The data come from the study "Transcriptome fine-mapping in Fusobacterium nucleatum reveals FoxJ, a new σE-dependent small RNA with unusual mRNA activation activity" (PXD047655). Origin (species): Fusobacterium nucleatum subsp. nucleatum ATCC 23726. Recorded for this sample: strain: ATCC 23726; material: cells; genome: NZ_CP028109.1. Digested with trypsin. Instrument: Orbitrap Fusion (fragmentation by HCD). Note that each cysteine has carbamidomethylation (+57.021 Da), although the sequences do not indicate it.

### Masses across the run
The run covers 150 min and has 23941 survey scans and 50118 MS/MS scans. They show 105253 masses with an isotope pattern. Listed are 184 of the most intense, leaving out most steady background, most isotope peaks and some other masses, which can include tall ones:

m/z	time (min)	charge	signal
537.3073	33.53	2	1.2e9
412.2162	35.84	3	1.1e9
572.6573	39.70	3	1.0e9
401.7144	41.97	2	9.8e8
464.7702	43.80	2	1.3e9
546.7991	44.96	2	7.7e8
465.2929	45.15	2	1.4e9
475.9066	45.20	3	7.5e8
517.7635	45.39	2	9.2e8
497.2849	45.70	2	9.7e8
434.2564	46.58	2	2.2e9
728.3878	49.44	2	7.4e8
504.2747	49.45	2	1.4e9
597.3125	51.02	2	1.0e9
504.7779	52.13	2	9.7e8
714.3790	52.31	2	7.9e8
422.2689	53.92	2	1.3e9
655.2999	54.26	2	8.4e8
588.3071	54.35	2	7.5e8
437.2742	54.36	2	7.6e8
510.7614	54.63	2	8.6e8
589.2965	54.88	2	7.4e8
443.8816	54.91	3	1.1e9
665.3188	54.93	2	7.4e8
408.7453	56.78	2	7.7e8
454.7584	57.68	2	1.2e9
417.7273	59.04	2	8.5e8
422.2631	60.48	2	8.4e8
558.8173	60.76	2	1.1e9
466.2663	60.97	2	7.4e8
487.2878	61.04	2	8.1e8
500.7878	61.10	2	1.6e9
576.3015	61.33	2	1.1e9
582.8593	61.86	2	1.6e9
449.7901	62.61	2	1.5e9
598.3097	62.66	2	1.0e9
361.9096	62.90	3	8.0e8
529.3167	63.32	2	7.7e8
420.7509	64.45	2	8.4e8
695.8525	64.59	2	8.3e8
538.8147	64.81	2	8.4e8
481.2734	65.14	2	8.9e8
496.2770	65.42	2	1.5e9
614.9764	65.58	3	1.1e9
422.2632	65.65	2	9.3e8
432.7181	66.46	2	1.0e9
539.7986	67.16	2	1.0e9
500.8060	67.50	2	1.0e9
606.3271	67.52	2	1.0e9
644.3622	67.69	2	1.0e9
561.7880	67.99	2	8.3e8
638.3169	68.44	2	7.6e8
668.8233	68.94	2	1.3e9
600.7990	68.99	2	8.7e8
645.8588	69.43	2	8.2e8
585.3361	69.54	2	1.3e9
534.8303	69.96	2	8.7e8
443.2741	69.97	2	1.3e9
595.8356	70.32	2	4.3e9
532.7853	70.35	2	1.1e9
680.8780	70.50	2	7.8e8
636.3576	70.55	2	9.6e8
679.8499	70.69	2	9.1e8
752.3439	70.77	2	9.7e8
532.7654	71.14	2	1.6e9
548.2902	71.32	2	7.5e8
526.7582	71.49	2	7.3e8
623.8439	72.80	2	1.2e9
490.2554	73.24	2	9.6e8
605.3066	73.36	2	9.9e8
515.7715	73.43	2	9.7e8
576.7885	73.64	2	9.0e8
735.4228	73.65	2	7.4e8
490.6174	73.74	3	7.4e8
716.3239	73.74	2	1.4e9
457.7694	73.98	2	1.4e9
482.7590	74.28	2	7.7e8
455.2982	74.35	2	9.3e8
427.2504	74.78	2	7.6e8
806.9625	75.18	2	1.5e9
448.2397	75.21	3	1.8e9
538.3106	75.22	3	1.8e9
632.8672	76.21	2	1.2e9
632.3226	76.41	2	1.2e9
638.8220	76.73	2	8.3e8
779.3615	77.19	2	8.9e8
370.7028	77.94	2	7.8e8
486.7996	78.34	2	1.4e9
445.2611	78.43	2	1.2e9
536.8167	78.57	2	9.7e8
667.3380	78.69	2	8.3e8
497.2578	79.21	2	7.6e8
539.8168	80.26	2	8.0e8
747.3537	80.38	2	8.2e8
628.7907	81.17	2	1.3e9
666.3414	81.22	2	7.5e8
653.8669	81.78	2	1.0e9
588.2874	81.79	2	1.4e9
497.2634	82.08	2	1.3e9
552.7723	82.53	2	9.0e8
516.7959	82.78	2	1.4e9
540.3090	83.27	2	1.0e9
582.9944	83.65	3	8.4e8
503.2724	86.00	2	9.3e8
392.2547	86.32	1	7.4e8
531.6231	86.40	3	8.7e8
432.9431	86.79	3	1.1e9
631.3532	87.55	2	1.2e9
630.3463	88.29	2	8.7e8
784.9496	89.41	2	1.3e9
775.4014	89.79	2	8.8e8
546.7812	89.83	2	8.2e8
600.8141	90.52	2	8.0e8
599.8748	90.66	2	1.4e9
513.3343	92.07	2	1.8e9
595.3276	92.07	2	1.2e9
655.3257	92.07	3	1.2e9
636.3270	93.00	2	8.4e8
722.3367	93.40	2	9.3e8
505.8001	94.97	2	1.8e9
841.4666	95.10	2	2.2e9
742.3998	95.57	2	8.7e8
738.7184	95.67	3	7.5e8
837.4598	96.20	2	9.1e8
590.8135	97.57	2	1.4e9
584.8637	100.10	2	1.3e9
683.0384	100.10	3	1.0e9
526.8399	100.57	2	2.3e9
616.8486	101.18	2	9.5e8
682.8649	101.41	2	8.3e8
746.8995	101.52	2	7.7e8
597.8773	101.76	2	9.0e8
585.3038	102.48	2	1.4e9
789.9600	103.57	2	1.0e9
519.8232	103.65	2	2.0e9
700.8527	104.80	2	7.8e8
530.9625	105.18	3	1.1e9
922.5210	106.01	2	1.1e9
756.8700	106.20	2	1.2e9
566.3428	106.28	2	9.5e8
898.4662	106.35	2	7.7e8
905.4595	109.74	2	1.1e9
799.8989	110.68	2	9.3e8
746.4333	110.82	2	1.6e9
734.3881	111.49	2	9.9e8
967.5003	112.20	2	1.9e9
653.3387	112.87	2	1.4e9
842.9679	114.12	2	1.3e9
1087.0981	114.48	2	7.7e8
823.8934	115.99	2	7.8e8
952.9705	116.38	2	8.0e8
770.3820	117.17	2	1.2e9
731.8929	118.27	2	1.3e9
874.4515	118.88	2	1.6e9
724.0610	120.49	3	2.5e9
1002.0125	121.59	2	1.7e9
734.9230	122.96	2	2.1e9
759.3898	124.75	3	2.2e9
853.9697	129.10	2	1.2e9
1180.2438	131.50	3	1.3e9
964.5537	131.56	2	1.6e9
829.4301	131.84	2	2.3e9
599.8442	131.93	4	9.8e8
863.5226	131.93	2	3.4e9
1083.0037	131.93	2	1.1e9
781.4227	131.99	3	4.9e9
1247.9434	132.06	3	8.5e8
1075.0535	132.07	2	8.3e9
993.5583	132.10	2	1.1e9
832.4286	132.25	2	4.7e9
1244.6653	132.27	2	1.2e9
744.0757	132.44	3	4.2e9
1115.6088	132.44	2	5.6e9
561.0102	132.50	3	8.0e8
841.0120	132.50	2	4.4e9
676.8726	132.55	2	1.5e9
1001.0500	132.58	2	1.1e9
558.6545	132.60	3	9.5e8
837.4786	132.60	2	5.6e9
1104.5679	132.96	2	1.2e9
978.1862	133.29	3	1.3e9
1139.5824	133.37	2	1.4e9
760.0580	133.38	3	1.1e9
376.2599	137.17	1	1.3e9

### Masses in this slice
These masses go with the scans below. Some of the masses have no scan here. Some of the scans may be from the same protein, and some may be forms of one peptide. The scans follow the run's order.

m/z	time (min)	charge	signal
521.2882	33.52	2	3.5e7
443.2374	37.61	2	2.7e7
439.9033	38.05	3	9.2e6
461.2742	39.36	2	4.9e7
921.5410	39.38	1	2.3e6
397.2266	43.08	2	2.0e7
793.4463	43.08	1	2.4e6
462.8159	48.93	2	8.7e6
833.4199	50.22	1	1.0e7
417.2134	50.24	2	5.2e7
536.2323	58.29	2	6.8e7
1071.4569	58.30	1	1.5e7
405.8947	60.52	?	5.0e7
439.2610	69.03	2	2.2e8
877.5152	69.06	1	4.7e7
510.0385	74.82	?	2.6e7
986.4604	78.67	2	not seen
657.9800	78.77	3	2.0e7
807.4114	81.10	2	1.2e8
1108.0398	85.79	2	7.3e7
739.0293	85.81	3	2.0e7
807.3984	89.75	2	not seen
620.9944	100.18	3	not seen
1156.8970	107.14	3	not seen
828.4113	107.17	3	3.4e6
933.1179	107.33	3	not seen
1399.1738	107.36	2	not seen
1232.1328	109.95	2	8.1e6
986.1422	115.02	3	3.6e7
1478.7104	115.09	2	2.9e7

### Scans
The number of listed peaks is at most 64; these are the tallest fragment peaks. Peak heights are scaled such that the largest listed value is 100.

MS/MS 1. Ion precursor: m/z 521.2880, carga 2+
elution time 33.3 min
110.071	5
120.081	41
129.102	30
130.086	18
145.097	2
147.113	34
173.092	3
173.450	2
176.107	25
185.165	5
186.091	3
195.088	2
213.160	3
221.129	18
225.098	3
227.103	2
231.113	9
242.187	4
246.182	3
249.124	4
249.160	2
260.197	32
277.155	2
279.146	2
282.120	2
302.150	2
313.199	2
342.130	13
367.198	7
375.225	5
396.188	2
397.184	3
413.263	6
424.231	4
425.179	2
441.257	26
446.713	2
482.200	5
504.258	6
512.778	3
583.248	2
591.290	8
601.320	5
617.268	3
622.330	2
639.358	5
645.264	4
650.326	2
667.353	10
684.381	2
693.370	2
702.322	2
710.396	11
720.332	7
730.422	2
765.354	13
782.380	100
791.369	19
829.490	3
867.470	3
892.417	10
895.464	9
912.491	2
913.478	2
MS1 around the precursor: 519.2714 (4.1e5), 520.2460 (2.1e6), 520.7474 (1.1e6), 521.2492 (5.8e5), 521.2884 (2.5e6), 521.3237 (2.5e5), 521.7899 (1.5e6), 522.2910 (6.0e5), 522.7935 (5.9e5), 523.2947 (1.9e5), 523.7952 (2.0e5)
Candidate peptides: {"RVGQPEDLK": 0.99}
From: Oxidoreductase, short chain dehydrogenase/reductase family protein (HMPREF0397_1946, D5RFG1)
Fragment ions: y1 (147.11), y2 (260.20), y3 (375.23), y5 (601.32), b3 (313.20), b4 (441.26), b6 (667.35), b7 (782.38), b8 (895.46), y1-H2O (129.10), y1-NH3 (130.09), y2-H2O (242.19), b4-NH3 (424.23), b6-NH3 (650.33), b7-NH3 (765.35), a4 (413.26), a6 (639.36), a8 (867.47), p-NH3^2 (512.78), internal PE (227.10), internal PED (342.13)
Further peaks fit a co-eluting peptide: FTAESHGYK, 2+, precursor 520.25. Ions: b2 (249.12), y3 (367.20), y4 (504.26), y5 (591.29), y6 (720.33), y7 (791.37), y8 (892.42)

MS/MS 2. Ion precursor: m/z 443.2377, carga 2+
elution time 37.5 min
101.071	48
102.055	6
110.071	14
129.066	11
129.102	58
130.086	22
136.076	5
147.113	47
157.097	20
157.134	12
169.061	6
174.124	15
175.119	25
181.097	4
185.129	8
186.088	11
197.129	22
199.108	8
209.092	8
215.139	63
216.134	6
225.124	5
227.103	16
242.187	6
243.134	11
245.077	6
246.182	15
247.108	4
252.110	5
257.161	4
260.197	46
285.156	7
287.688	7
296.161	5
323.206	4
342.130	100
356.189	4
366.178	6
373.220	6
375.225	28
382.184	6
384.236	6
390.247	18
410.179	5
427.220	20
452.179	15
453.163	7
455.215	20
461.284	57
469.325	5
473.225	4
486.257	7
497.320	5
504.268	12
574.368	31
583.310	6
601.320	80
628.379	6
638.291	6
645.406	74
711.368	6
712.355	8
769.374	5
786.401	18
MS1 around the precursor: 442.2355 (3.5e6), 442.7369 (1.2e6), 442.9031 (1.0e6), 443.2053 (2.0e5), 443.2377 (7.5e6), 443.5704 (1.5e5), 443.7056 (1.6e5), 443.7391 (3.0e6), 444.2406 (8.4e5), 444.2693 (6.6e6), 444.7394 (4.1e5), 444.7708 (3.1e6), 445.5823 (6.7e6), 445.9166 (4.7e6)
Against scan 1, the neutral mass is about 156.10 Da lighter. Recurring here: scan 1's y1, y2, y3 and y5. Moved by the same mass: scan 1's b3 to 157.10 (b2 here), b4 to 285.16 (b3 here).
Candidate peptides: {"VGQPEDLK": 0.99}
From: Oxidoreductase, short chain dehydrogenase/reductase family protein (HMPREF0397_1946, D5RFG1)
Fragment ions: y1 (147.11), y2 (260.20), y3 (375.23), y4 (504.27), y5 (601.32), y7 (786.40), b2 (157.10), b3 (285.16), y1-NH3 (130.09), y2-H2O (242.19), y4-H2O (486.26), y5-H2O (583.31), y6-H2O (711.37), y6-NH3 (712.36), y6-H2O^2 (356.19), y7-NH3 (769.37), a2 (129.10), a3 (257.16), internal PED (342.13), internal PEDL (455.22), Q immonium (101.07), E immonium (102.06)

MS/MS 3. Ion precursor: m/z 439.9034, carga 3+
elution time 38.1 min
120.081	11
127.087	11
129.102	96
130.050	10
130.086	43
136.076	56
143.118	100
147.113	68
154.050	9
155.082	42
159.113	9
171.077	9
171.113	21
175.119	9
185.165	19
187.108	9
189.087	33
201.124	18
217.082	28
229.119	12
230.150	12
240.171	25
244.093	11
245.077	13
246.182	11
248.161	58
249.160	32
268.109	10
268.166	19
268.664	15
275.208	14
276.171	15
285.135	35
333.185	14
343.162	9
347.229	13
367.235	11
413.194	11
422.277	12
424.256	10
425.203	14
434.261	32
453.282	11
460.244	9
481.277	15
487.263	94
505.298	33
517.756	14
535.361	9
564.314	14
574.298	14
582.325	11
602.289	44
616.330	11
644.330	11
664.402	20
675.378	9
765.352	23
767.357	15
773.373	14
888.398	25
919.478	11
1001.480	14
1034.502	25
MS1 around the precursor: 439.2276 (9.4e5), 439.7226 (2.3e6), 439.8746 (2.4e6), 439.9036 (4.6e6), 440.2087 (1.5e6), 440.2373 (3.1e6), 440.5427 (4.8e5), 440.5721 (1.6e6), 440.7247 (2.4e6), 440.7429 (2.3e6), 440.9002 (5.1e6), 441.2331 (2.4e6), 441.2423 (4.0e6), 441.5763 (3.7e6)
Candidate peptides: {"AVIDEMRNNKK": 0.99}
From: Oxidoreductase, short chain dehydrogenase/reductase family protein (HMPREF0397_1946, D5RFG1)
Fragment ions: y1 (147.11), y2 (275.21), y7 (919.48), y7^2 (460.24), y8 (1034.50), y8^2 (517.76), y9^2 (574.30), b2 (171.11), y1-H2O (129.10), y1-NH3 (130.09), a2 (143.12)

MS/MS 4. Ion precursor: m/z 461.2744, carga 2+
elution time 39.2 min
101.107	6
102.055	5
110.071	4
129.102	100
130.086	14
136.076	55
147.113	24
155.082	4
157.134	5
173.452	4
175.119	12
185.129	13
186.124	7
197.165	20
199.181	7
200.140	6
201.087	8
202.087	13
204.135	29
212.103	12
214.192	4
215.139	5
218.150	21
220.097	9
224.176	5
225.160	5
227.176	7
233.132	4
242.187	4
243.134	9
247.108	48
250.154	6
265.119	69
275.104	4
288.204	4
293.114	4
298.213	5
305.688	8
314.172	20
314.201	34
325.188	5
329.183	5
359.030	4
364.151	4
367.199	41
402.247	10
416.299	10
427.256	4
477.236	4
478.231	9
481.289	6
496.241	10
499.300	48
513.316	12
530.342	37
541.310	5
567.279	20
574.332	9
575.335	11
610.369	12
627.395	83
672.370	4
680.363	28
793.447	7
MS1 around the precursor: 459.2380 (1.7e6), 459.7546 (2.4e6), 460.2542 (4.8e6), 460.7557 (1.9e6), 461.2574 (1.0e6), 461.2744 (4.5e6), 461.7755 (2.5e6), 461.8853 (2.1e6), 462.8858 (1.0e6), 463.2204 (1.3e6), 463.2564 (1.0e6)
Candidate peptides: {"KIIAEYGK": 0.99}
From: Oxidoreductase, short chain dehydrogenase/reductase family protein (HMPREF0397_1946, D5RFG1)
Fragment ions: y1 (147.11), y2 (204.14), y3 (367.20), y4 (496.24), y5 (567.28), y6 (680.36), y7 (793.45), b2 (242.19), y1-H2O (129.10), y1-NH3 (130.09), y2-H2O (186.12), y4-H2O (478.23), b2-H2O (224.18), b2-NH3 (225.16), a1 (101.11), a2 (214.19), internal IIA (298.21), internal IAE (314.17), internal AEY (364.15), internal IIAE (427.26), internal IAEY (477.24), E immonium (102.06), Y immonium (136.08)

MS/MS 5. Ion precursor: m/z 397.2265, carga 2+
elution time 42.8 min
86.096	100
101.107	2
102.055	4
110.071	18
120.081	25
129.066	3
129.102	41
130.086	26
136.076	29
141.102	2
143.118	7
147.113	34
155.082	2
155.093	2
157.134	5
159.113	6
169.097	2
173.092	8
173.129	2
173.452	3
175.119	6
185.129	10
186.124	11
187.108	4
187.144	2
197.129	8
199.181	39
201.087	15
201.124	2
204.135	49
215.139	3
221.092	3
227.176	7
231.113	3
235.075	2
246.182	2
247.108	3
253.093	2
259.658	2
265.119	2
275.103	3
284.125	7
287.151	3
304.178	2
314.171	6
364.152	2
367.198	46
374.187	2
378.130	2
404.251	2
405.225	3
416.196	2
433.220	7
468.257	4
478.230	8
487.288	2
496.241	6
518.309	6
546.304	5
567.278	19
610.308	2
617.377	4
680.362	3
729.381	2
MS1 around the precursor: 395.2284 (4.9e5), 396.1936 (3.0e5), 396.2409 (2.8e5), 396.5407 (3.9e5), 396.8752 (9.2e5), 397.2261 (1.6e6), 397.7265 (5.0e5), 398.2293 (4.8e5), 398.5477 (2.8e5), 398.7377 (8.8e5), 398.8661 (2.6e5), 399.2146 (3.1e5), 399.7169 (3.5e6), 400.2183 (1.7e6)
Relative to scan 4, this peptide measures about 128.10 Da lighter. The peaks in common include that scan's y1, y2, y3, y4, y5 and y6.
Candidate peptides: {"IIAEYGK": 0.99}
From: Oxidoreductase, short chain dehydrogenase/reductase family protein (HMPREF0397_1946, D5RFG1)
Fragment ions: y1 (147.11), y2 (204.14), y3 (367.20), y4 (496.24), y5 (567.28), y6 (680.36), b2 (227.18), y1-H2O (129.10), y1-NH3 (130.09), y2-H2O (186.12), y2-NH3 (187.11), y4-H2O (478.23), a2 (199.18), internal IA-CO (157.13), internal AE-CO (173.09), internal IA (185.13), internal AE (201.09), internal YG (221.09), internal IAE (314.17), internal AEY (364.15), L/I immonium (86.10), K immonium (101.11), E immonium (102.06), Y immonium (136.08)

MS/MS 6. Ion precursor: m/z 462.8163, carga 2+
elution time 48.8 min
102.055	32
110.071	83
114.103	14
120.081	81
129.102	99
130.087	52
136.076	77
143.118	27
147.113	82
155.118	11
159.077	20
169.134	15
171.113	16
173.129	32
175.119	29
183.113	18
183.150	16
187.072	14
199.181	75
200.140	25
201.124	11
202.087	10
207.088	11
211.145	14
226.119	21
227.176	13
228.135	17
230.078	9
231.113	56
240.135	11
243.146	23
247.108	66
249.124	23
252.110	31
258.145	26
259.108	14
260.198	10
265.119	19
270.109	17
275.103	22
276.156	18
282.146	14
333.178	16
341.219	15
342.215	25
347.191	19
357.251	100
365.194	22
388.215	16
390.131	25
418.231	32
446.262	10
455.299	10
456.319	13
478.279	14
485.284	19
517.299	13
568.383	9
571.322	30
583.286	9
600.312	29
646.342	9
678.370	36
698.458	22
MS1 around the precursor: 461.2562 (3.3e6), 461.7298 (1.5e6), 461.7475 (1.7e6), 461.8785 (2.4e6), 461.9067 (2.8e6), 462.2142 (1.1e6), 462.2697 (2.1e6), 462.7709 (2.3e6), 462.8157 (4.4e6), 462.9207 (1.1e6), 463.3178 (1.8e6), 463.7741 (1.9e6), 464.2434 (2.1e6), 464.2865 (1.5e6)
Candidate peptides: {"LINKVPLK": 0.99}
From: Oxidoreductase, short chain dehydrogenase/reductase family protein (HMPREF0397_1946, D5RFG1)
Fragment ions: y1 (147.11), y2 (260.20), y3 (357.25), y4 (456.32), y6 (698.46), b2 (227.18), b3 (341.22), b5 (568.38), y1-H2O (129.10), y1-NH3 (130.09), a2 (199.18), internal NKV (342.22), internal INKV (455.30)

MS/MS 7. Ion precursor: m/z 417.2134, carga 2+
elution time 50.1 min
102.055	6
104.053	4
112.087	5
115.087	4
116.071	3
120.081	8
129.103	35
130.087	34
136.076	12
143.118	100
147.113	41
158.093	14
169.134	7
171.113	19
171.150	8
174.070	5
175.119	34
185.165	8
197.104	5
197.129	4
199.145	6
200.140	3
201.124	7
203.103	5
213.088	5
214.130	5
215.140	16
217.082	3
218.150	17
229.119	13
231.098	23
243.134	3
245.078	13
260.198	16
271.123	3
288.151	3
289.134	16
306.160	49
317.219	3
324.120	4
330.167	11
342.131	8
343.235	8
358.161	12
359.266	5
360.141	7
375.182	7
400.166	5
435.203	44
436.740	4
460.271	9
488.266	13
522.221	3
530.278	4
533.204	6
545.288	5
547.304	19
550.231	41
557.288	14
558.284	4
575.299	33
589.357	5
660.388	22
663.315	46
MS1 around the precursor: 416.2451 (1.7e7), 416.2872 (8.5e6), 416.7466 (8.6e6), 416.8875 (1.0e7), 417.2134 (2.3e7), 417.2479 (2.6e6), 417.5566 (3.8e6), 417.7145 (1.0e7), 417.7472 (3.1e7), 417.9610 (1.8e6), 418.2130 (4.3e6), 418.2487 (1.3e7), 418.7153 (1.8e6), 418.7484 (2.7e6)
Against scan 3, the neutral mass is about 484.28 Da lighter. Recurring here: that scan's b2. Shifted by that mass: scan 3's y7 to 435.20 (y3 here), y8 to 550.23 (y4 here).
Candidate peptides: {"AVIDEMR": 0.99}
From: Oxidoreductase, short chain dehydrogenase/reductase family protein (HMPREF0397_1946, D5RFG1)
Fragment ions: y1 (175.12), y2 (306.16), y3 (435.20), y4 (550.23), y5 (663.32), b2 (171.11), y1-NH3 (158.09), y2-H2O (288.15), y2-NH3 (289.13), y4-NH3 (533.20), a2 (143.12), internal ID-CO (201.12), internal DE-CO (217.08), internal ID (229.12), internal DE (245.08), internal IDE (358.16), E immonium (102.06), M immonium (104.05), R-NH3 immonium (112.09)

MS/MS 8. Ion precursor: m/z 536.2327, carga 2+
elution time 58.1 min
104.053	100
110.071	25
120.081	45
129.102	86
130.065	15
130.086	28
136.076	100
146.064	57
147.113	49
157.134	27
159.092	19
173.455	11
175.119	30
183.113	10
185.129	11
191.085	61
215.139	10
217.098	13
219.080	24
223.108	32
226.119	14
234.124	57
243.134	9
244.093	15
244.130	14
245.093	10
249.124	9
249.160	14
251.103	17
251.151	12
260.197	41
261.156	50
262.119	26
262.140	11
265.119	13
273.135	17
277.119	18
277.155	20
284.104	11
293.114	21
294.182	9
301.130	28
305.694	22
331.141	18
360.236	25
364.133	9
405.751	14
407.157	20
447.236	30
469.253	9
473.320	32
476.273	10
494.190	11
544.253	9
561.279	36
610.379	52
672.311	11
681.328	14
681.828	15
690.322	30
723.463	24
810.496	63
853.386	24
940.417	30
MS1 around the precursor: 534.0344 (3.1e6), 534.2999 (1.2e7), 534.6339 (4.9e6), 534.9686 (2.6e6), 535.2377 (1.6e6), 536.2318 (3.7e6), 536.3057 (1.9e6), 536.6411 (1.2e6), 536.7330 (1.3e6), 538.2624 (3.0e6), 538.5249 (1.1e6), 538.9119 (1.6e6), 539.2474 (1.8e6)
Candidate peptides: {"MSYENWNK": 0.99}
From: Oxidoreductase, short chain dehydrogenase/reductase family protein (HMPREF0397_1946, D5RFG1)
Fragment ions: y1 (147.11), y2 (261.16), y3 (447.24), y4 (561.28), y5 (690.32), y6 (853.39), y7 (940.42), b2 (219.08), y1-H2O (129.10), y1-NH3 (130.09), y2-NH3 (244.13), y4-NH3 (544.25), y5-H2O (672.31), b3-H2O (364.13), a2 (191.09), internal YEN (407.16), internal SYEN (494.19), M immonium (104.05), Y immonium (136.08), W immonium (159.09)

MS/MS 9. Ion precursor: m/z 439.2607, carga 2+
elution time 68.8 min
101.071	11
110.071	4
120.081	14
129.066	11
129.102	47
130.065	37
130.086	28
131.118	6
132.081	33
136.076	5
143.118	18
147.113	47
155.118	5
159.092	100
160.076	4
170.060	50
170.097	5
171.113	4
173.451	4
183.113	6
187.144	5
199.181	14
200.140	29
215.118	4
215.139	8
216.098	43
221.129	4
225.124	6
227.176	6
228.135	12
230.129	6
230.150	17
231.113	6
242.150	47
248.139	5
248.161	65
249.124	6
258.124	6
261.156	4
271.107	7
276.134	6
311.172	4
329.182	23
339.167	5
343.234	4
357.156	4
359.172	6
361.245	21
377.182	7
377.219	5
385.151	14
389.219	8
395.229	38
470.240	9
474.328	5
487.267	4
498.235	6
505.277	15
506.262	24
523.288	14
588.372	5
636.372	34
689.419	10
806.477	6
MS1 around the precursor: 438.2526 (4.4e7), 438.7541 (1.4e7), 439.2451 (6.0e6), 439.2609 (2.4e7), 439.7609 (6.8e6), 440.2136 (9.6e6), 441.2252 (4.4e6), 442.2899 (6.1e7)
Candidate peptides: {"AGIIQFTK": 0.99}
From: Oxidoreductase, short chain dehydrogenase/reductase family protein (HMPREF0397_1946, D5RFG1)
Fragment ions: y1 (147.11), y2 (248.16), y3 (395.23), y4 (523.29), y5 (636.37), y7 (806.48), b2 (129.07), b3 (242.15), y1-H2O (129.10), y1-NH3 (130.09), y2-H2O (230.15), y3-H2O (377.22), y4-H2O (505.28), y4-NH3 (506.26), a2 (101.07), internal QFT-H2O (359.17), internal QFT (377.18), internal IQF (389.22), F immonium (120.08)
Further peaks fit a co-eluting peptide: WTNILTK, 2+, precursor 438.25. Ions: y3 (361.25), y4 (474.33), y5 (588.37), y6 (689.42)

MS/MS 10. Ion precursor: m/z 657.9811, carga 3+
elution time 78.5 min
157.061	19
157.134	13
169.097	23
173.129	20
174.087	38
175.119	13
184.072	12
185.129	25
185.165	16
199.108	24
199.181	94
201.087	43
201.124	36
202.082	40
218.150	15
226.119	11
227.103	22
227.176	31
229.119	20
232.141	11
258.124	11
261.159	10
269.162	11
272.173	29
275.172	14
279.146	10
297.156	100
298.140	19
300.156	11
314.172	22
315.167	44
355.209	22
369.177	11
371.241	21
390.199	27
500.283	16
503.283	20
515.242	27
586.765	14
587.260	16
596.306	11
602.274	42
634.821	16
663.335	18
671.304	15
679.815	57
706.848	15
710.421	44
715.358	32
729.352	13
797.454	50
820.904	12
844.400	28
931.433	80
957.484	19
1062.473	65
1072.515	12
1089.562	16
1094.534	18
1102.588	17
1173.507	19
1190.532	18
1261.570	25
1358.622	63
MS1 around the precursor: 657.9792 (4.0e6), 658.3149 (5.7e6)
Candidate peptides: {"NSLAEVPAQMSELSCHAK": 0.99}
From: (R)-2-hydroxyglutaryl-CoA dehydratase activator (hgdC, D5RC21)
Fragment ions: y2 (218.15), y3 (355.21), y4^2 (258.12), y5 (602.27), y6 (715.36), y7 (844.40), y8 (931.43), y9 (1062.47), y10 (1190.53), y11 (1261.57), y12 (1358.62), y12^2 (679.82), y13^2 (729.35), b2 (202.08), b3 (315.17), b5 (515.24), y2-NH3 (201.12), y10-NH3 (1173.51), y10-H2O^2 (586.77), y10-NH3^2 (587.26), y12-NH3^2 (671.30), b2-H2O (184.07), b3-H2O (297.16), b3-NH3 (298.14), b4-NH3 (369.18), b6-H2O (596.31), a2 (174.09), internal LA-CO (157.13), internal PA (169.10), internal LA (185.13), internal AE (201.09), internal EV (229.12), internal AEV (300.16), internal LAE (314.17)

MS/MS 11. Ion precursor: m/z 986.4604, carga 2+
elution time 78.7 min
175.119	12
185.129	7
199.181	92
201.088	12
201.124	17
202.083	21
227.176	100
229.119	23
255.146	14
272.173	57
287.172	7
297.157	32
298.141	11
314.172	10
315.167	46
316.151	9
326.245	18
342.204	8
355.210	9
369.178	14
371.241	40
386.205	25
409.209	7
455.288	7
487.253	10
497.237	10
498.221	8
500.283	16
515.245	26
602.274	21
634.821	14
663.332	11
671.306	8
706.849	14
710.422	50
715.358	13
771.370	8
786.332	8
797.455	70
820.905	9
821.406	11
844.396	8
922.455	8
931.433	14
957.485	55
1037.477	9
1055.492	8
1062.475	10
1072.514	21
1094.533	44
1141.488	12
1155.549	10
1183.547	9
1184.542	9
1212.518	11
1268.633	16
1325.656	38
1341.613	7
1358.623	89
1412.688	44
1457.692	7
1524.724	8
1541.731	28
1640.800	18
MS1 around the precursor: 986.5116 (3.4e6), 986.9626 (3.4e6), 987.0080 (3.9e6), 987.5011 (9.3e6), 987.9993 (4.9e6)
Same neutral mass as scan 10, in a different charge state and at about the same time. Shared peaks include that scan's b5, y3, y5, y6, y7, y8, y9 and y12.
Candidate peptides: {"NSLAEVPAQMSELSCHAK": 0.90}
From: (R)-2-hydroxyglutaryl-CoA dehydratase activator (hgdC, D5RC21)
Fragment ions: y3 (355.21), y5 (602.27), y6 (715.36), y7 (844.40), y8 (931.43), y9 (1062.48), y12 (1358.62), b2 (202.08), b3 (315.17), b4 (386.21), b5 (515.25), b14 (1457.69), y2-NH3 (201.12), y12-NH3^2 (671.31), b3-H2O (297.16), b3-NH3 (298.14), b4-NH3 (369.18), b5-H2O (497.24), b5-NH3 (498.22), a3 (287.17), a5 (487.25), internal LAE (314.17)

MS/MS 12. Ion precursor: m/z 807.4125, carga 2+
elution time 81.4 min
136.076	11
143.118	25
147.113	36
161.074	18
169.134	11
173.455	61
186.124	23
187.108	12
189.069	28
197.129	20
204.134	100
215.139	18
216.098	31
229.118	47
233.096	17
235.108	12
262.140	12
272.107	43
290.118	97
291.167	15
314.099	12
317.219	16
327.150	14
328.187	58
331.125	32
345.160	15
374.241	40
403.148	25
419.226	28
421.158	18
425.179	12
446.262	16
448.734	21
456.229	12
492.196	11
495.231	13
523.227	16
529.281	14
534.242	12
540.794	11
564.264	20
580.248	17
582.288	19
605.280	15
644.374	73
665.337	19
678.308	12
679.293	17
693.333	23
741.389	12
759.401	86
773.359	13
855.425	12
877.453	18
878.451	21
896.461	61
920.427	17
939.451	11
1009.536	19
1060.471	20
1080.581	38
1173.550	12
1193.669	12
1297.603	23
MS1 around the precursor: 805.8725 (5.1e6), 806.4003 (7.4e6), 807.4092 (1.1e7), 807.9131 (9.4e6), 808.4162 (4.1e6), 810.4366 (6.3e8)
Candidate peptides: {"IDVLINNSYYGASGK": 0.99}
From: Oxidoreductase, short chain dehydrogenase/reductase family protein (HMPREF0397_1946, D5RFG1)
Fragment ions: y1 (147.11), y2 (204.13), y3 (291.17), y5 (419.23), y6 (582.29), y10 (1060.47), y11 (1173.55), b2 (229.12), b3 (328.19), y2-H2O (186.12), y2-NH3 (187.11), internal GAS (216.10), Y immonium (136.08)

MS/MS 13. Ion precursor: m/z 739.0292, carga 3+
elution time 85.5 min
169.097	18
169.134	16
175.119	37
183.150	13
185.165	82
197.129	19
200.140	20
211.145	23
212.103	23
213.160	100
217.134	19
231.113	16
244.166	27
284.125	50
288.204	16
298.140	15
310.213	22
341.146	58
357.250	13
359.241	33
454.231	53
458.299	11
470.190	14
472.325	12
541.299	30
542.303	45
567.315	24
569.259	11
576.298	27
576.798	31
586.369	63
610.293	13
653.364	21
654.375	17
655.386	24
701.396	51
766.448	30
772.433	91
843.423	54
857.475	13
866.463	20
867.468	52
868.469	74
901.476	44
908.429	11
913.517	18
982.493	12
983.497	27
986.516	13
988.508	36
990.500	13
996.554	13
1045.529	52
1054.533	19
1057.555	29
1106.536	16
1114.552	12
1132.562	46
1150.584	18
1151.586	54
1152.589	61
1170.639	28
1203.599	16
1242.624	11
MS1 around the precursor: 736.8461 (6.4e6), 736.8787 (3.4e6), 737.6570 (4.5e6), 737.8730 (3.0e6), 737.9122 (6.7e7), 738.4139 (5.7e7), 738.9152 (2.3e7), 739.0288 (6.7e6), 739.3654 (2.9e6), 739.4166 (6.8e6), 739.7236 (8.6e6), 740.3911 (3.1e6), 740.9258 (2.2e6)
Candidate peptides: {"EGIICNSISPGPFPNEEVQK": 0.60}
From: Oxidoreductase, short chain dehydrogenase/reductase family protein (HMPREF0397_1946, D5RFG1), if the peptide is right
Fragment ions: y7 (843.42), y8 (990.50)

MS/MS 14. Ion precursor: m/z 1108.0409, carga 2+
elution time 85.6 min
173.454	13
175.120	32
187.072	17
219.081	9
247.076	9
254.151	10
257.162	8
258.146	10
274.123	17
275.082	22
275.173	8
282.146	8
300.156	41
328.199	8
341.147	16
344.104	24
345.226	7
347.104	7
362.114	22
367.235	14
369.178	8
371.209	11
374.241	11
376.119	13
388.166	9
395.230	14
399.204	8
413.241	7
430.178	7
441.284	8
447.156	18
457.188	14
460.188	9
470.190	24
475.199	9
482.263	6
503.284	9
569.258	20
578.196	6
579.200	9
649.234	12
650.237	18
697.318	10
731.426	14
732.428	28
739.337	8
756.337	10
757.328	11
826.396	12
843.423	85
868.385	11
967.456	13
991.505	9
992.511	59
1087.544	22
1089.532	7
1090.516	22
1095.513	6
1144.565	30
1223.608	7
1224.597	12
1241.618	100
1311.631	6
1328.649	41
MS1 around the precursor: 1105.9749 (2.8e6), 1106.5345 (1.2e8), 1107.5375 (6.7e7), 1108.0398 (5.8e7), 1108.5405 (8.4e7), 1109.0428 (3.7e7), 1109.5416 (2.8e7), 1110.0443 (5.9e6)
Candidate peptides: {"EGIICNSISPGPFPNEEVQK": 0.99}
From: Oxidoreductase, short chain dehydrogenase/reductase family protein (HMPREF0397_1946, D5RFG1)
Fragment ions: y2 (275.17), y3 (374.24), y4 (503.28), y7 (843.42), y9 (1087.54), y10 (1144.57), y11 (1241.62), y12 (1328.65), b2 (187.07), b3 (300.16), b4 (413.24), y2-H2O (257.16), y2-NH3 (258.15), y7-NH3 (826.40), y11-H2O (1223.61), y11-NH3 (1224.60), y12-NH3 (1311.63), b3-H2O (282.15), b4-H2O (395.23), b7-H2O (756.34), b7-NH3 (757.33), internal IC (274.12), internal CN (275.08), internal PNE (341.15), internal CNS-H2O (344.10), internal CNS (362.11), internal ICN (388.17), internal PGPF (399.20), internal PNEE (470.19), internal ICNS (475.20), internal PNEEV (569.26), internal PNEEVQ (697.32)

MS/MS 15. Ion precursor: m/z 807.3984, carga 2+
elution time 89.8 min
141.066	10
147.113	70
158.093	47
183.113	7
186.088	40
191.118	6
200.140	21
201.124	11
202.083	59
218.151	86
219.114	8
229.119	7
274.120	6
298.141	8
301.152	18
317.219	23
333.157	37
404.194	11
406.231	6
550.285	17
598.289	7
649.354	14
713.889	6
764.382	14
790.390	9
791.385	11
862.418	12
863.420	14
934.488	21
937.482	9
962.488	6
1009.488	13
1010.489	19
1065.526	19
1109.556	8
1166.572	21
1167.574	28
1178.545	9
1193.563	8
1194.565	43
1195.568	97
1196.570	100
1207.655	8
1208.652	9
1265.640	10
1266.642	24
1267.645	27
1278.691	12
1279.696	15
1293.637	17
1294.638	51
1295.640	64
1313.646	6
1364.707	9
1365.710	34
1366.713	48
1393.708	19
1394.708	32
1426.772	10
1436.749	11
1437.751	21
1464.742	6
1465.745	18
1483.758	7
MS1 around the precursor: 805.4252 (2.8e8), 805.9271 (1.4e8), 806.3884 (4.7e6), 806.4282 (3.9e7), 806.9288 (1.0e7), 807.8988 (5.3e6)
Candidate peptides: {"SNVFTMGIDVGSTASK": 0.95}
From: (R)-2-hydroxyglutaryl-CoA dehydratase activator (hgdC, D5RC21)
Fragment ions: y1 (147.11), y4 (406.23), y6 (550.29), y7 (649.35), y8 (764.38), y10 (934.49), y11 (1065.53), y12 (1166.57), y13 (1313.65), b2 (202.08), b3 (301.15), y13-H2O (1295.64), y14-H2O (1394.71), y12 M+1 (1167.57)

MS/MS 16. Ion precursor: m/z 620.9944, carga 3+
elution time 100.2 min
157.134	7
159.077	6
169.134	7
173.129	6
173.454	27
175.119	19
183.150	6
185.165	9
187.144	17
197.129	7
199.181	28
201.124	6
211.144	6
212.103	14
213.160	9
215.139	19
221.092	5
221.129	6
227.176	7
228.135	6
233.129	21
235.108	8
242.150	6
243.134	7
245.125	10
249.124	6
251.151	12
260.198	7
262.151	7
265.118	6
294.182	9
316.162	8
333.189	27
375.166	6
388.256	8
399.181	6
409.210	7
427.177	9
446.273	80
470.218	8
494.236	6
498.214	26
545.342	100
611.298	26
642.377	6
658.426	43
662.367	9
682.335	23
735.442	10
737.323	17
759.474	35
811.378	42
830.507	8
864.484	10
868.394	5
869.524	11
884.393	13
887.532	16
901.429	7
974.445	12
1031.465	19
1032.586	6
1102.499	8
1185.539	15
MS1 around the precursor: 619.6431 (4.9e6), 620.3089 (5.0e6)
Candidate peptides: {"AMSHALAEYGATLVLASR": 0.99}
From: Oxidoreductase, short chain dehydrogenase/reductase family protein (HMPREF0397_1946, D5RFG1)
Fragment ions: y1 (175.12), y2 (262.15), y3 (333.19), y4 (446.27), y5 (545.34), y6 (658.43), y7 (759.47), y8 (830.51), y9 (887.53), b4 (427.18), b5 (498.21), b6 (611.30), b7 (682.34), b8 (811.38), b9 (974.45), b10 (1031.47), b11 (1102.50), y2-NH3 (245.13), y3-NH3 (316.16), y9-H2O (869.52), y10-H2O (1032.59), b12-H2O (1185.54), a4 (399.18), a5 (470.22), internal AS (159.08), internal LV-CO (185.17), internal TL-CO (187.14), internal TL-H2O (197.13), internal LV (213.16), internal TL (215.14), internal YG (221.09)

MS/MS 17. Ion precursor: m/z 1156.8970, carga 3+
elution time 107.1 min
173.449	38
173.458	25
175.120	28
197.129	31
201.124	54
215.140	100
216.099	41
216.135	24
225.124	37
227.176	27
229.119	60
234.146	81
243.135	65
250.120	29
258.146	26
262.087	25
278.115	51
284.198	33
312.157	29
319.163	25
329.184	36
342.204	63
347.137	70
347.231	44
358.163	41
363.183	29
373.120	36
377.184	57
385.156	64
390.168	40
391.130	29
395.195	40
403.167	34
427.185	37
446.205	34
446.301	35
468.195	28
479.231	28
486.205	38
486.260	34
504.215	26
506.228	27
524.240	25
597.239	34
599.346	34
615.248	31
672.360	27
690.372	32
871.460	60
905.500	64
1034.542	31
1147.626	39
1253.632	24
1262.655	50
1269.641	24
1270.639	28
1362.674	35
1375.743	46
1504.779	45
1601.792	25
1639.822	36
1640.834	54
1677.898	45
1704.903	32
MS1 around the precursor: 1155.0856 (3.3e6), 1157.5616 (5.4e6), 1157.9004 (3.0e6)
Candidate peptides: {"ELCTELTNLYNNNNASLELDLESKEDVISK": 0.90}
From: Oxidoreductase, short chain dehydrogenase/reductase family protein (HMPREF0397_1946, D5RFG1)
Fragment ions: y2 (234.15), y3 (347.23), y4 (446.30), y6 (690.37), y8 (905.50), y9 (1034.54), y10 (1147.63), y11 (1262.66), y12 (1375.74), y13 (1504.78), y15 (1704.90), b2 (243.14), b3 (403.17), b4 (504.22), y2-H2O (216.14), y6-H2O (672.36), b2-H2O (225.12), b3-H2O (385.16), b4-H2O (486.21), b5-H2O (615.25), a2 (215.14), internal LTN (329.18), internal LDL (342.20), internal ELD (358.16), internal CTE-H2O (373.12), internal CTE (391.13)

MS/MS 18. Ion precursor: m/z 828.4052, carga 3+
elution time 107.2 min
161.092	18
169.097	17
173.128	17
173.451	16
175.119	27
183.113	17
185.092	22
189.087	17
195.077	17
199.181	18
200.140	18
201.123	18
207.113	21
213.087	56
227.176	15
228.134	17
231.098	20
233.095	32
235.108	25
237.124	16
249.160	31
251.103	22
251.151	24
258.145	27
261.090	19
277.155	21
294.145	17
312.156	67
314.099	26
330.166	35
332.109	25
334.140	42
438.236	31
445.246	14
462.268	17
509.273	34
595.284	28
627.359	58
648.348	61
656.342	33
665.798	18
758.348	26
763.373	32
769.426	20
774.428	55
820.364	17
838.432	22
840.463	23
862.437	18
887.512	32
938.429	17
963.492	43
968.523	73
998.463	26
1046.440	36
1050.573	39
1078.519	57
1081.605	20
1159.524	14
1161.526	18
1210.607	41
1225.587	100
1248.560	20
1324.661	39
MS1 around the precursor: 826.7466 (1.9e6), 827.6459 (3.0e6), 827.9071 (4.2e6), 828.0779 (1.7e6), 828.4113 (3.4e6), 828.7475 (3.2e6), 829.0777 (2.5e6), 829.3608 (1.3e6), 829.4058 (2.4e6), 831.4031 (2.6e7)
Candidate peptides: {"LHTNEYCQLN(+0.98)GAIGAALFAYQK": 0.65, "LHTNEYCQLNGAIGAALFAYQK isolated at M+1": 0.15, "IHTNEYCQLNGAIGAALFAYQK isolated at M+1": 0.15}
From: (R)-2-hydroxyglutaryl-CoA dehydratase activator (hgdC, D5RC21)
Fragment ions for the first candidate: y3 (438.24), y4 (509.27), y5 (656.34), y6 (769.43), y7 (840.46), y9 (968.52), y10 (1081.61), b2 (251.15), b5 (595.28), b6 (758.35), b8 (1046.44), b9 (1159.52), y2-NH3 (258.15)

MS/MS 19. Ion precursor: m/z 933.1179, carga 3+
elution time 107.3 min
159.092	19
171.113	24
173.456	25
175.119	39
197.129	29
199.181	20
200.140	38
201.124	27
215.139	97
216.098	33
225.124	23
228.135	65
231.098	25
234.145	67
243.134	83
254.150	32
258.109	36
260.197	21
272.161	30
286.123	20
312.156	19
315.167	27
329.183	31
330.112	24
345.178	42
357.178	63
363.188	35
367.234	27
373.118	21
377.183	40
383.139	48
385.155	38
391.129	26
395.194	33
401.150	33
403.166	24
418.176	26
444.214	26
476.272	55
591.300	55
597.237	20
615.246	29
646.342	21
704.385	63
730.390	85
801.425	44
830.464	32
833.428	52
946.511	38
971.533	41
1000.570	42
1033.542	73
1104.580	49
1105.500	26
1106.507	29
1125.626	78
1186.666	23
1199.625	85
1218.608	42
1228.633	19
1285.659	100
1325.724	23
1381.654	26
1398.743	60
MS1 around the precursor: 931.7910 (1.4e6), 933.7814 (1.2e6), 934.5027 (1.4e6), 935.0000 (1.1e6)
Against scan 17, this peptide measures about 671.34 Da lighter. Shared peaks include that scan's b2, b3 and y2. Moved by the same mass: that scan's y13 to 833.43 (y7 here).
Candidate peptides: {"ELCTELTNLYNNNNASLELDLESK": 0.90}
From: Oxidoreductase, short chain dehydrogenase/reductase family protein (HMPREF0397_1946, D5RFG1)
Fragment ions: y2 (234.15), y3 (363.19), y4 (476.27), y5 (591.30), y6 (704.39), y7 (833.43), y8 (946.51), y9 (1033.54), y10 (1104.58), b2 (243.13), b3 (403.17), y3-H2O (345.18), b2-H2O (225.12), b3-H2O (385.16), b5-H2O (615.25), a2 (215.14), internal ASL-H2O (254.15), internal ASL (272.16), internal LTN (329.18), internal CTE-H2O (373.12), internal CTE (391.13)

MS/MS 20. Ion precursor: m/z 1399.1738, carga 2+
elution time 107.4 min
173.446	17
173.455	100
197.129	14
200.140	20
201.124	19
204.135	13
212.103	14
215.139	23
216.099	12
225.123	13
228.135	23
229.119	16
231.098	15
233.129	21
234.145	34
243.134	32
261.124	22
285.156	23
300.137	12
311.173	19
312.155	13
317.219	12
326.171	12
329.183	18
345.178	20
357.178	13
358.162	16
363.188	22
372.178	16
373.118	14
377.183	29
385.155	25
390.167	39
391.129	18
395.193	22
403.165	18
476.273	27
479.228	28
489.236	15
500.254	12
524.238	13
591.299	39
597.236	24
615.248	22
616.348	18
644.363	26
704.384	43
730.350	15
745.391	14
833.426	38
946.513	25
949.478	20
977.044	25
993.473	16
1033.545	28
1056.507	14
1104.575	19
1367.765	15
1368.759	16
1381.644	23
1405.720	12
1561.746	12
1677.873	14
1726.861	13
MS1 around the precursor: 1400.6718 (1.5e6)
Same neutral mass as scan 19, in a different charge state and at about the same time. Shared peaks include scan 19's y3, y4, y5, y6, y7, y8, y9 and y10.
Candidate peptides: {"ELCTELTNLYNNNNASLELDLESK": 0.90}
From: Oxidoreductase, short chain dehydrogenase/reductase family protein (HMPREF0397_1946, D5RFG1)
Fragment ions: y2 (234.15), y3 (363.19), y4 (476.27), y5 (591.30), y6 (704.38), y7 (833.43), y8 (946.51), y9 (1033.55), y10 (1104.58), b2 (243.13), b3 (403.17), y3-H2O (345.18), b2-H2O (225.12), b3-H2O (385.16), b5-H2O (615.25), b9-H2O (1056.51), a2 (215.14), internal LTN-H2O (311.17), internal LTN (329.18), internal ELD (358.16), internal CTE-H2O (373.12), internal CTE (391.13)

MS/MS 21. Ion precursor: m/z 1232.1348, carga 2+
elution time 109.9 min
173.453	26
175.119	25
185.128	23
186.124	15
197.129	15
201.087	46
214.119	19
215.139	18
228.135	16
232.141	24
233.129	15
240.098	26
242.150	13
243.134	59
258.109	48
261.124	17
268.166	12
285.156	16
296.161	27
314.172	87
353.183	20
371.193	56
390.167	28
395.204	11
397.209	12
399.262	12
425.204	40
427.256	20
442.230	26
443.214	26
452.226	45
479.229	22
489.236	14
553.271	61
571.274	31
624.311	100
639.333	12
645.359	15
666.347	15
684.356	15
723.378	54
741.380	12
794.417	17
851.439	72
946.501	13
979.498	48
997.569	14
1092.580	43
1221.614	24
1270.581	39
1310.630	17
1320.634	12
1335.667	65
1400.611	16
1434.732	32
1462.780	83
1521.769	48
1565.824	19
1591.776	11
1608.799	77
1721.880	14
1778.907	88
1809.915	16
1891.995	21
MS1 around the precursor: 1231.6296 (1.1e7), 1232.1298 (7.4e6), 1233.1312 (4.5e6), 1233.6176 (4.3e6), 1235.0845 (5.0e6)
Candidate peptides: {"EALEQIGLSSVNELQGAVATGYGR isolated at M+1": 0.90}
From: (R)-2-hydroxyglutaryl-CoA dehydratase activator (hgdC, D5RC21)
Fragment ions: y1 (175.12), y2 (232.14), y3 (395.20), y4 (452.23), y5 (553.27), y6 (624.31), y7 (723.38), y8 (794.42), y9 (851.44), y10 (979.50), y11 (1092.58), y12 (1221.61), y13 (1335.67), y14 (1434.73), y15 (1521.77), y16 (1608.80), y17 (1721.88), y18 (1778.91), y19 (1892.00), y19^2 (946.50), b2 (201.09), b3 (314.17), b4 (443.21), b5 (571.27), b6 (684.36), b7 (741.38), y16-NH3 (1591.78), b3-H2O (296.16), b4-H2O (425.20), b6-H2O (666.35), internal AL (185.13), internal VN-CO (186.12), internal VN (214.12), internal LE-CO (215.14), internal GAV (228.14), internal EQ-H2O (240.10), internal QI (242.15), internal LE (243.13), internal EQ (258.11), internal LEQ-H2O (353.18), internal LEQ (371.19), internal ALEQ (442.23)

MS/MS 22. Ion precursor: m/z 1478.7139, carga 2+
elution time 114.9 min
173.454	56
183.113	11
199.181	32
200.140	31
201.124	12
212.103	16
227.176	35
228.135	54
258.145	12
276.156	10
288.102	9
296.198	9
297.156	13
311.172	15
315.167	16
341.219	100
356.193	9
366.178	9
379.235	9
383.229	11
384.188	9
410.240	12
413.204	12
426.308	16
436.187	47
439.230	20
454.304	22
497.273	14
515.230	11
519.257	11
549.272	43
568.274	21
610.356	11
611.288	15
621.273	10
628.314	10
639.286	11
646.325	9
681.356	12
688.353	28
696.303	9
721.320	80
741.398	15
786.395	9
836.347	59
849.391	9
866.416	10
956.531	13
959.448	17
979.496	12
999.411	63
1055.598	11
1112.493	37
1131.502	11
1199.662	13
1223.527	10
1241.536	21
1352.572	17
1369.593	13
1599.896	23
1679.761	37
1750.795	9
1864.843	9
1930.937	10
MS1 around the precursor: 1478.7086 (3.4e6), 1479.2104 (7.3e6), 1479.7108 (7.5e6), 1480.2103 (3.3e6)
Candidate peptides: {"IINISSMYGINAPNVQELYDGDLCEK": 0.99}
From: Oxidoreductase, short chain dehydrogenase/reductase family protein (HMPREF0397_1946, D5RFG1)
Fragment ions: y2 (276.16), y3 (436.19), y4 (549.27), y6 (721.32), y7 (836.35), y8 (999.41), y9 (1112.49), y10 (1241.54), y11 (1369.59), y14 (1679.76), y15 (1750.80), y16 (1864.84), b2 (227.18), b3 (341.22), b4 (454.30), b9 (979.50), y2-H2O (258.15), y10-H2O (1223.53), y11-NH3 (1352.57), b6-H2O (610.36), b7-H2O (741.40), a2 (199.18), a4 (426.31), internal IS-H2O (183.11), internal IN-CO (200.14), internal IS (201.12), internal PN (212.10), internal IN (228.14), internal NIS-H2O (297.16), internal PNV (311.17), internal NIS (315.17), internal GINA (356.19), internal PNVQ (439.23), internal PNVQE (568.27), internal PNVQEL (681.36)

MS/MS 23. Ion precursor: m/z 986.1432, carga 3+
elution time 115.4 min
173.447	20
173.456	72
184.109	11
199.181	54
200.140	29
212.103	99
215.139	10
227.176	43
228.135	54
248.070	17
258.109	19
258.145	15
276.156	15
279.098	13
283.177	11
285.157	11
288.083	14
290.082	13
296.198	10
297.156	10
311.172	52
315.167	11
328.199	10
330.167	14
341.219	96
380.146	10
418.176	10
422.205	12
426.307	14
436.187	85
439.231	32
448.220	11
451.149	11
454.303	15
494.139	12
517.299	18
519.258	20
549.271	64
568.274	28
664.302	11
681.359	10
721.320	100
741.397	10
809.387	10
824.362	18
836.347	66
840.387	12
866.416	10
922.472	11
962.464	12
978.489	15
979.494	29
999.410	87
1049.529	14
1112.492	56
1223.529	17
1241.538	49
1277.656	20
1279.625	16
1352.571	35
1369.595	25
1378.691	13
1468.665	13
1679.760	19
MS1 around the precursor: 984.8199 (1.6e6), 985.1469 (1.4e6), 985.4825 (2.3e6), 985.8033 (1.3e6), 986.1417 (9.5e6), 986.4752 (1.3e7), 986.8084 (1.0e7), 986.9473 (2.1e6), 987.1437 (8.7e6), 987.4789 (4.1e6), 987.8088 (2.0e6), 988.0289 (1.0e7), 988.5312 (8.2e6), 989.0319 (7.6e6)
Same neutral mass as scan 22, in a different charge state. Recurring here: scan 22's y4, y6, y7, y8, y9, y10, y11 and y14.
Candidate peptides: {"IINISSMYGINAPNVQELYDGDLCEK": 0.99}
From: Oxidoreductase, short chain dehydrogenase/reductase family protein (HMPREF0397_1946, D5RFG1)
Fragment ions: y2 (276.16), y3 (436.19), y4 (549.27), y5 (664.30), y6 (721.32), y7 (836.35), y8 (999.41), y9 (1112.49), y10 (1241.54), y11 (1369.60), y12 (1468.67), y14 (1679.76), y14^2 (840.39), b2 (227.18), b3 (341.22), b4 (454.30), b8 (922.47), b9 (979.49), b12 (1277.66), y2-H2O (258.15), y3-H2O (418.18), y10-H2O (1223.53), y11-NH3 (1352.57), b7-H2O (741.40), b9-NH3 (962.46), a2 (199.18), a4 (426.31), internal PN-CO (184.11), internal IN-CO (200.14), internal PN (212.10), internal IN (228.14), internal QE (258.11), internal YD (279.10), internal GIN (285.16), internal DGD (288.08), internal CE (290.08), internal NIS-H2O (297.16), internal PNV (311.17), internal NIS (315.17), internal PNVQ (439.23), internal YGIN (448.22), internal YDGD (451.15), internal PNVQE (568.27), internal PNVQEL (681.36)

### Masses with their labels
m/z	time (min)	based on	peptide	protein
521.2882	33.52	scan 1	RVGQPEDLK	Oxidoreductase, short chain dehydrogenase/reductase family protein (D5RFG1)
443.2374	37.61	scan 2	VGQPEDLK	Oxidoreductase, short chain dehydrogenase/reductase family protein (D5RFG1)
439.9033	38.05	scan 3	AVIDEMRNNKK	Oxidoreductase, short chain dehydrogenase/reductase family protein (D5RFG1)
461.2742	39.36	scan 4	KIIAEYGK	Oxidoreductase, short chain dehydrogenase/reductase family protein (D5RFG1)
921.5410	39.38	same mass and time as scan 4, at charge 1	KIIAEYGK	Oxidoreductase, short chain dehydrogenase/reductase family protein (D5RFG1)
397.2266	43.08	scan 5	IIAEYGK	Oxidoreductase, short chain dehydrogenase/reductase family protein (D5RFG1)
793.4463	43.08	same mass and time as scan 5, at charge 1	IIAEYGK	Oxidoreductase, short chain dehydrogenase/reductase family protein (D5RFG1)
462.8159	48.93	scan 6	LINKVPLK	Oxidoreductase, short chain dehydrogenase/reductase family protein (D5RFG1)
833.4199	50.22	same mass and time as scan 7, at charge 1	AVIDEMR	Oxidoreductase, short chain dehydrogenase/reductase family protein (D5RFG1)
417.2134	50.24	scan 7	AVIDEMR	Oxidoreductase, short chain dehydrogenase/reductase family protein (D5RFG1)
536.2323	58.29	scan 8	MSYENWNK	Oxidoreductase, short chain dehydrogenase/reductase family protein (D5RFG1)
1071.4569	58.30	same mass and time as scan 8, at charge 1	MSYENWNK	Oxidoreductase, short chain dehydrogenase/reductase family protein (D5RFG1)
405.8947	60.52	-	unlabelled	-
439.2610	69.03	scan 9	AGIIQFTK	Oxidoreductase, short chain dehydrogenase/reductase family protein (D5RFG1)
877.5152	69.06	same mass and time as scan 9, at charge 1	AGIIQFTK	Oxidoreductase, short chain dehydrogenase/reductase family protein (D5RFG1)
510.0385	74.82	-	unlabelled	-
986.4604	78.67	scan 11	NSLAEVPAQMSELSCHAK	hgdC
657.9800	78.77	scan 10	NSLAEVPAQMSELSCHAK	hgdC
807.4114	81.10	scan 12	IDVLINNSYYGASGK	Oxidoreductase, short chain dehydrogenase/reductase family protein (D5RFG1)
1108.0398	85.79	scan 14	EGIICNSISPGPFPNEEVQK	Oxidoreductase, short chain dehydrogenase/reductase family protein (D5RFG1)
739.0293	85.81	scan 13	EGIICNSISPGPFPNEEVQK (uncertain)	Oxidoreductase, short chain dehydrogenase/reductase family protein (D5RFG1), if the peptide is right
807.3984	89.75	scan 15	SNVFTMGIDVGSTASK	hgdC
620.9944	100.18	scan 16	AMSHALAEYGATLVLASR	Oxidoreductase, short chain dehydrogenase/reductase family protein (D5RFG1)
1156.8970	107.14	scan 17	ELCTELTNLYNNNNASLELDLESKEDVISK	Oxidoreductase, short chain dehydrogenase/reductase family protein (D5RFG1)
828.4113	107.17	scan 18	LHTNEYCQLN(+0.98)GAIGAALFAYQK (I or L uncertain)	hgdC
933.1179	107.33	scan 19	ELCTELTNLYNNNNASLELDLESK	Oxidoreductase, short chain dehydrogenase/reductase family protein (D5RFG1)
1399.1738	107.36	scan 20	ELCTELTNLYNNNNASLELDLESK	Oxidoreductase, short chain dehydrogenase/reductase family protein (D5RFG1)
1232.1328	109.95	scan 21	EALEQIGLSSVNELQGAVATGYGR isolated at M+1	hgdC
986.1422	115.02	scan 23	IINISSMYGINAPNVQELYDGDLCEK	Oxidoreductase, short chain dehydrogenase/reductase family protein (D5RFG1)
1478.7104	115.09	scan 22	IINISSMYGINAPNVQELYDGDLCEK	Oxidoreductase, short chain dehydrogenase/reductase family protein (D5RFG1)

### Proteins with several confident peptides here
- Scans 1, 2, 3, 4, 5, 6, 7, 8, 9, 12, 14, 16, 17, 19, 20, 22 and 23: 15 peptides of Oxidoreductase, short chain dehydrogenase/reductase family protein (HMPREF0397_1946, D5RFG1). These scans cover residues 29-46, 53-82, 85-107, 111-118, 133-143, 146-171, 183-190, 199-218 and 226-242 of its 270 residues. Scan 13 may belong here too.
- Scans 10, 11, 15, 18 and 21: 4 peptides of (R)-2-hydroxyglutaryl-CoA dehydratase activator (hgdC, D5RC21). These scans cover residues 2-17, 48-89 and 238-259 of its 265 residues.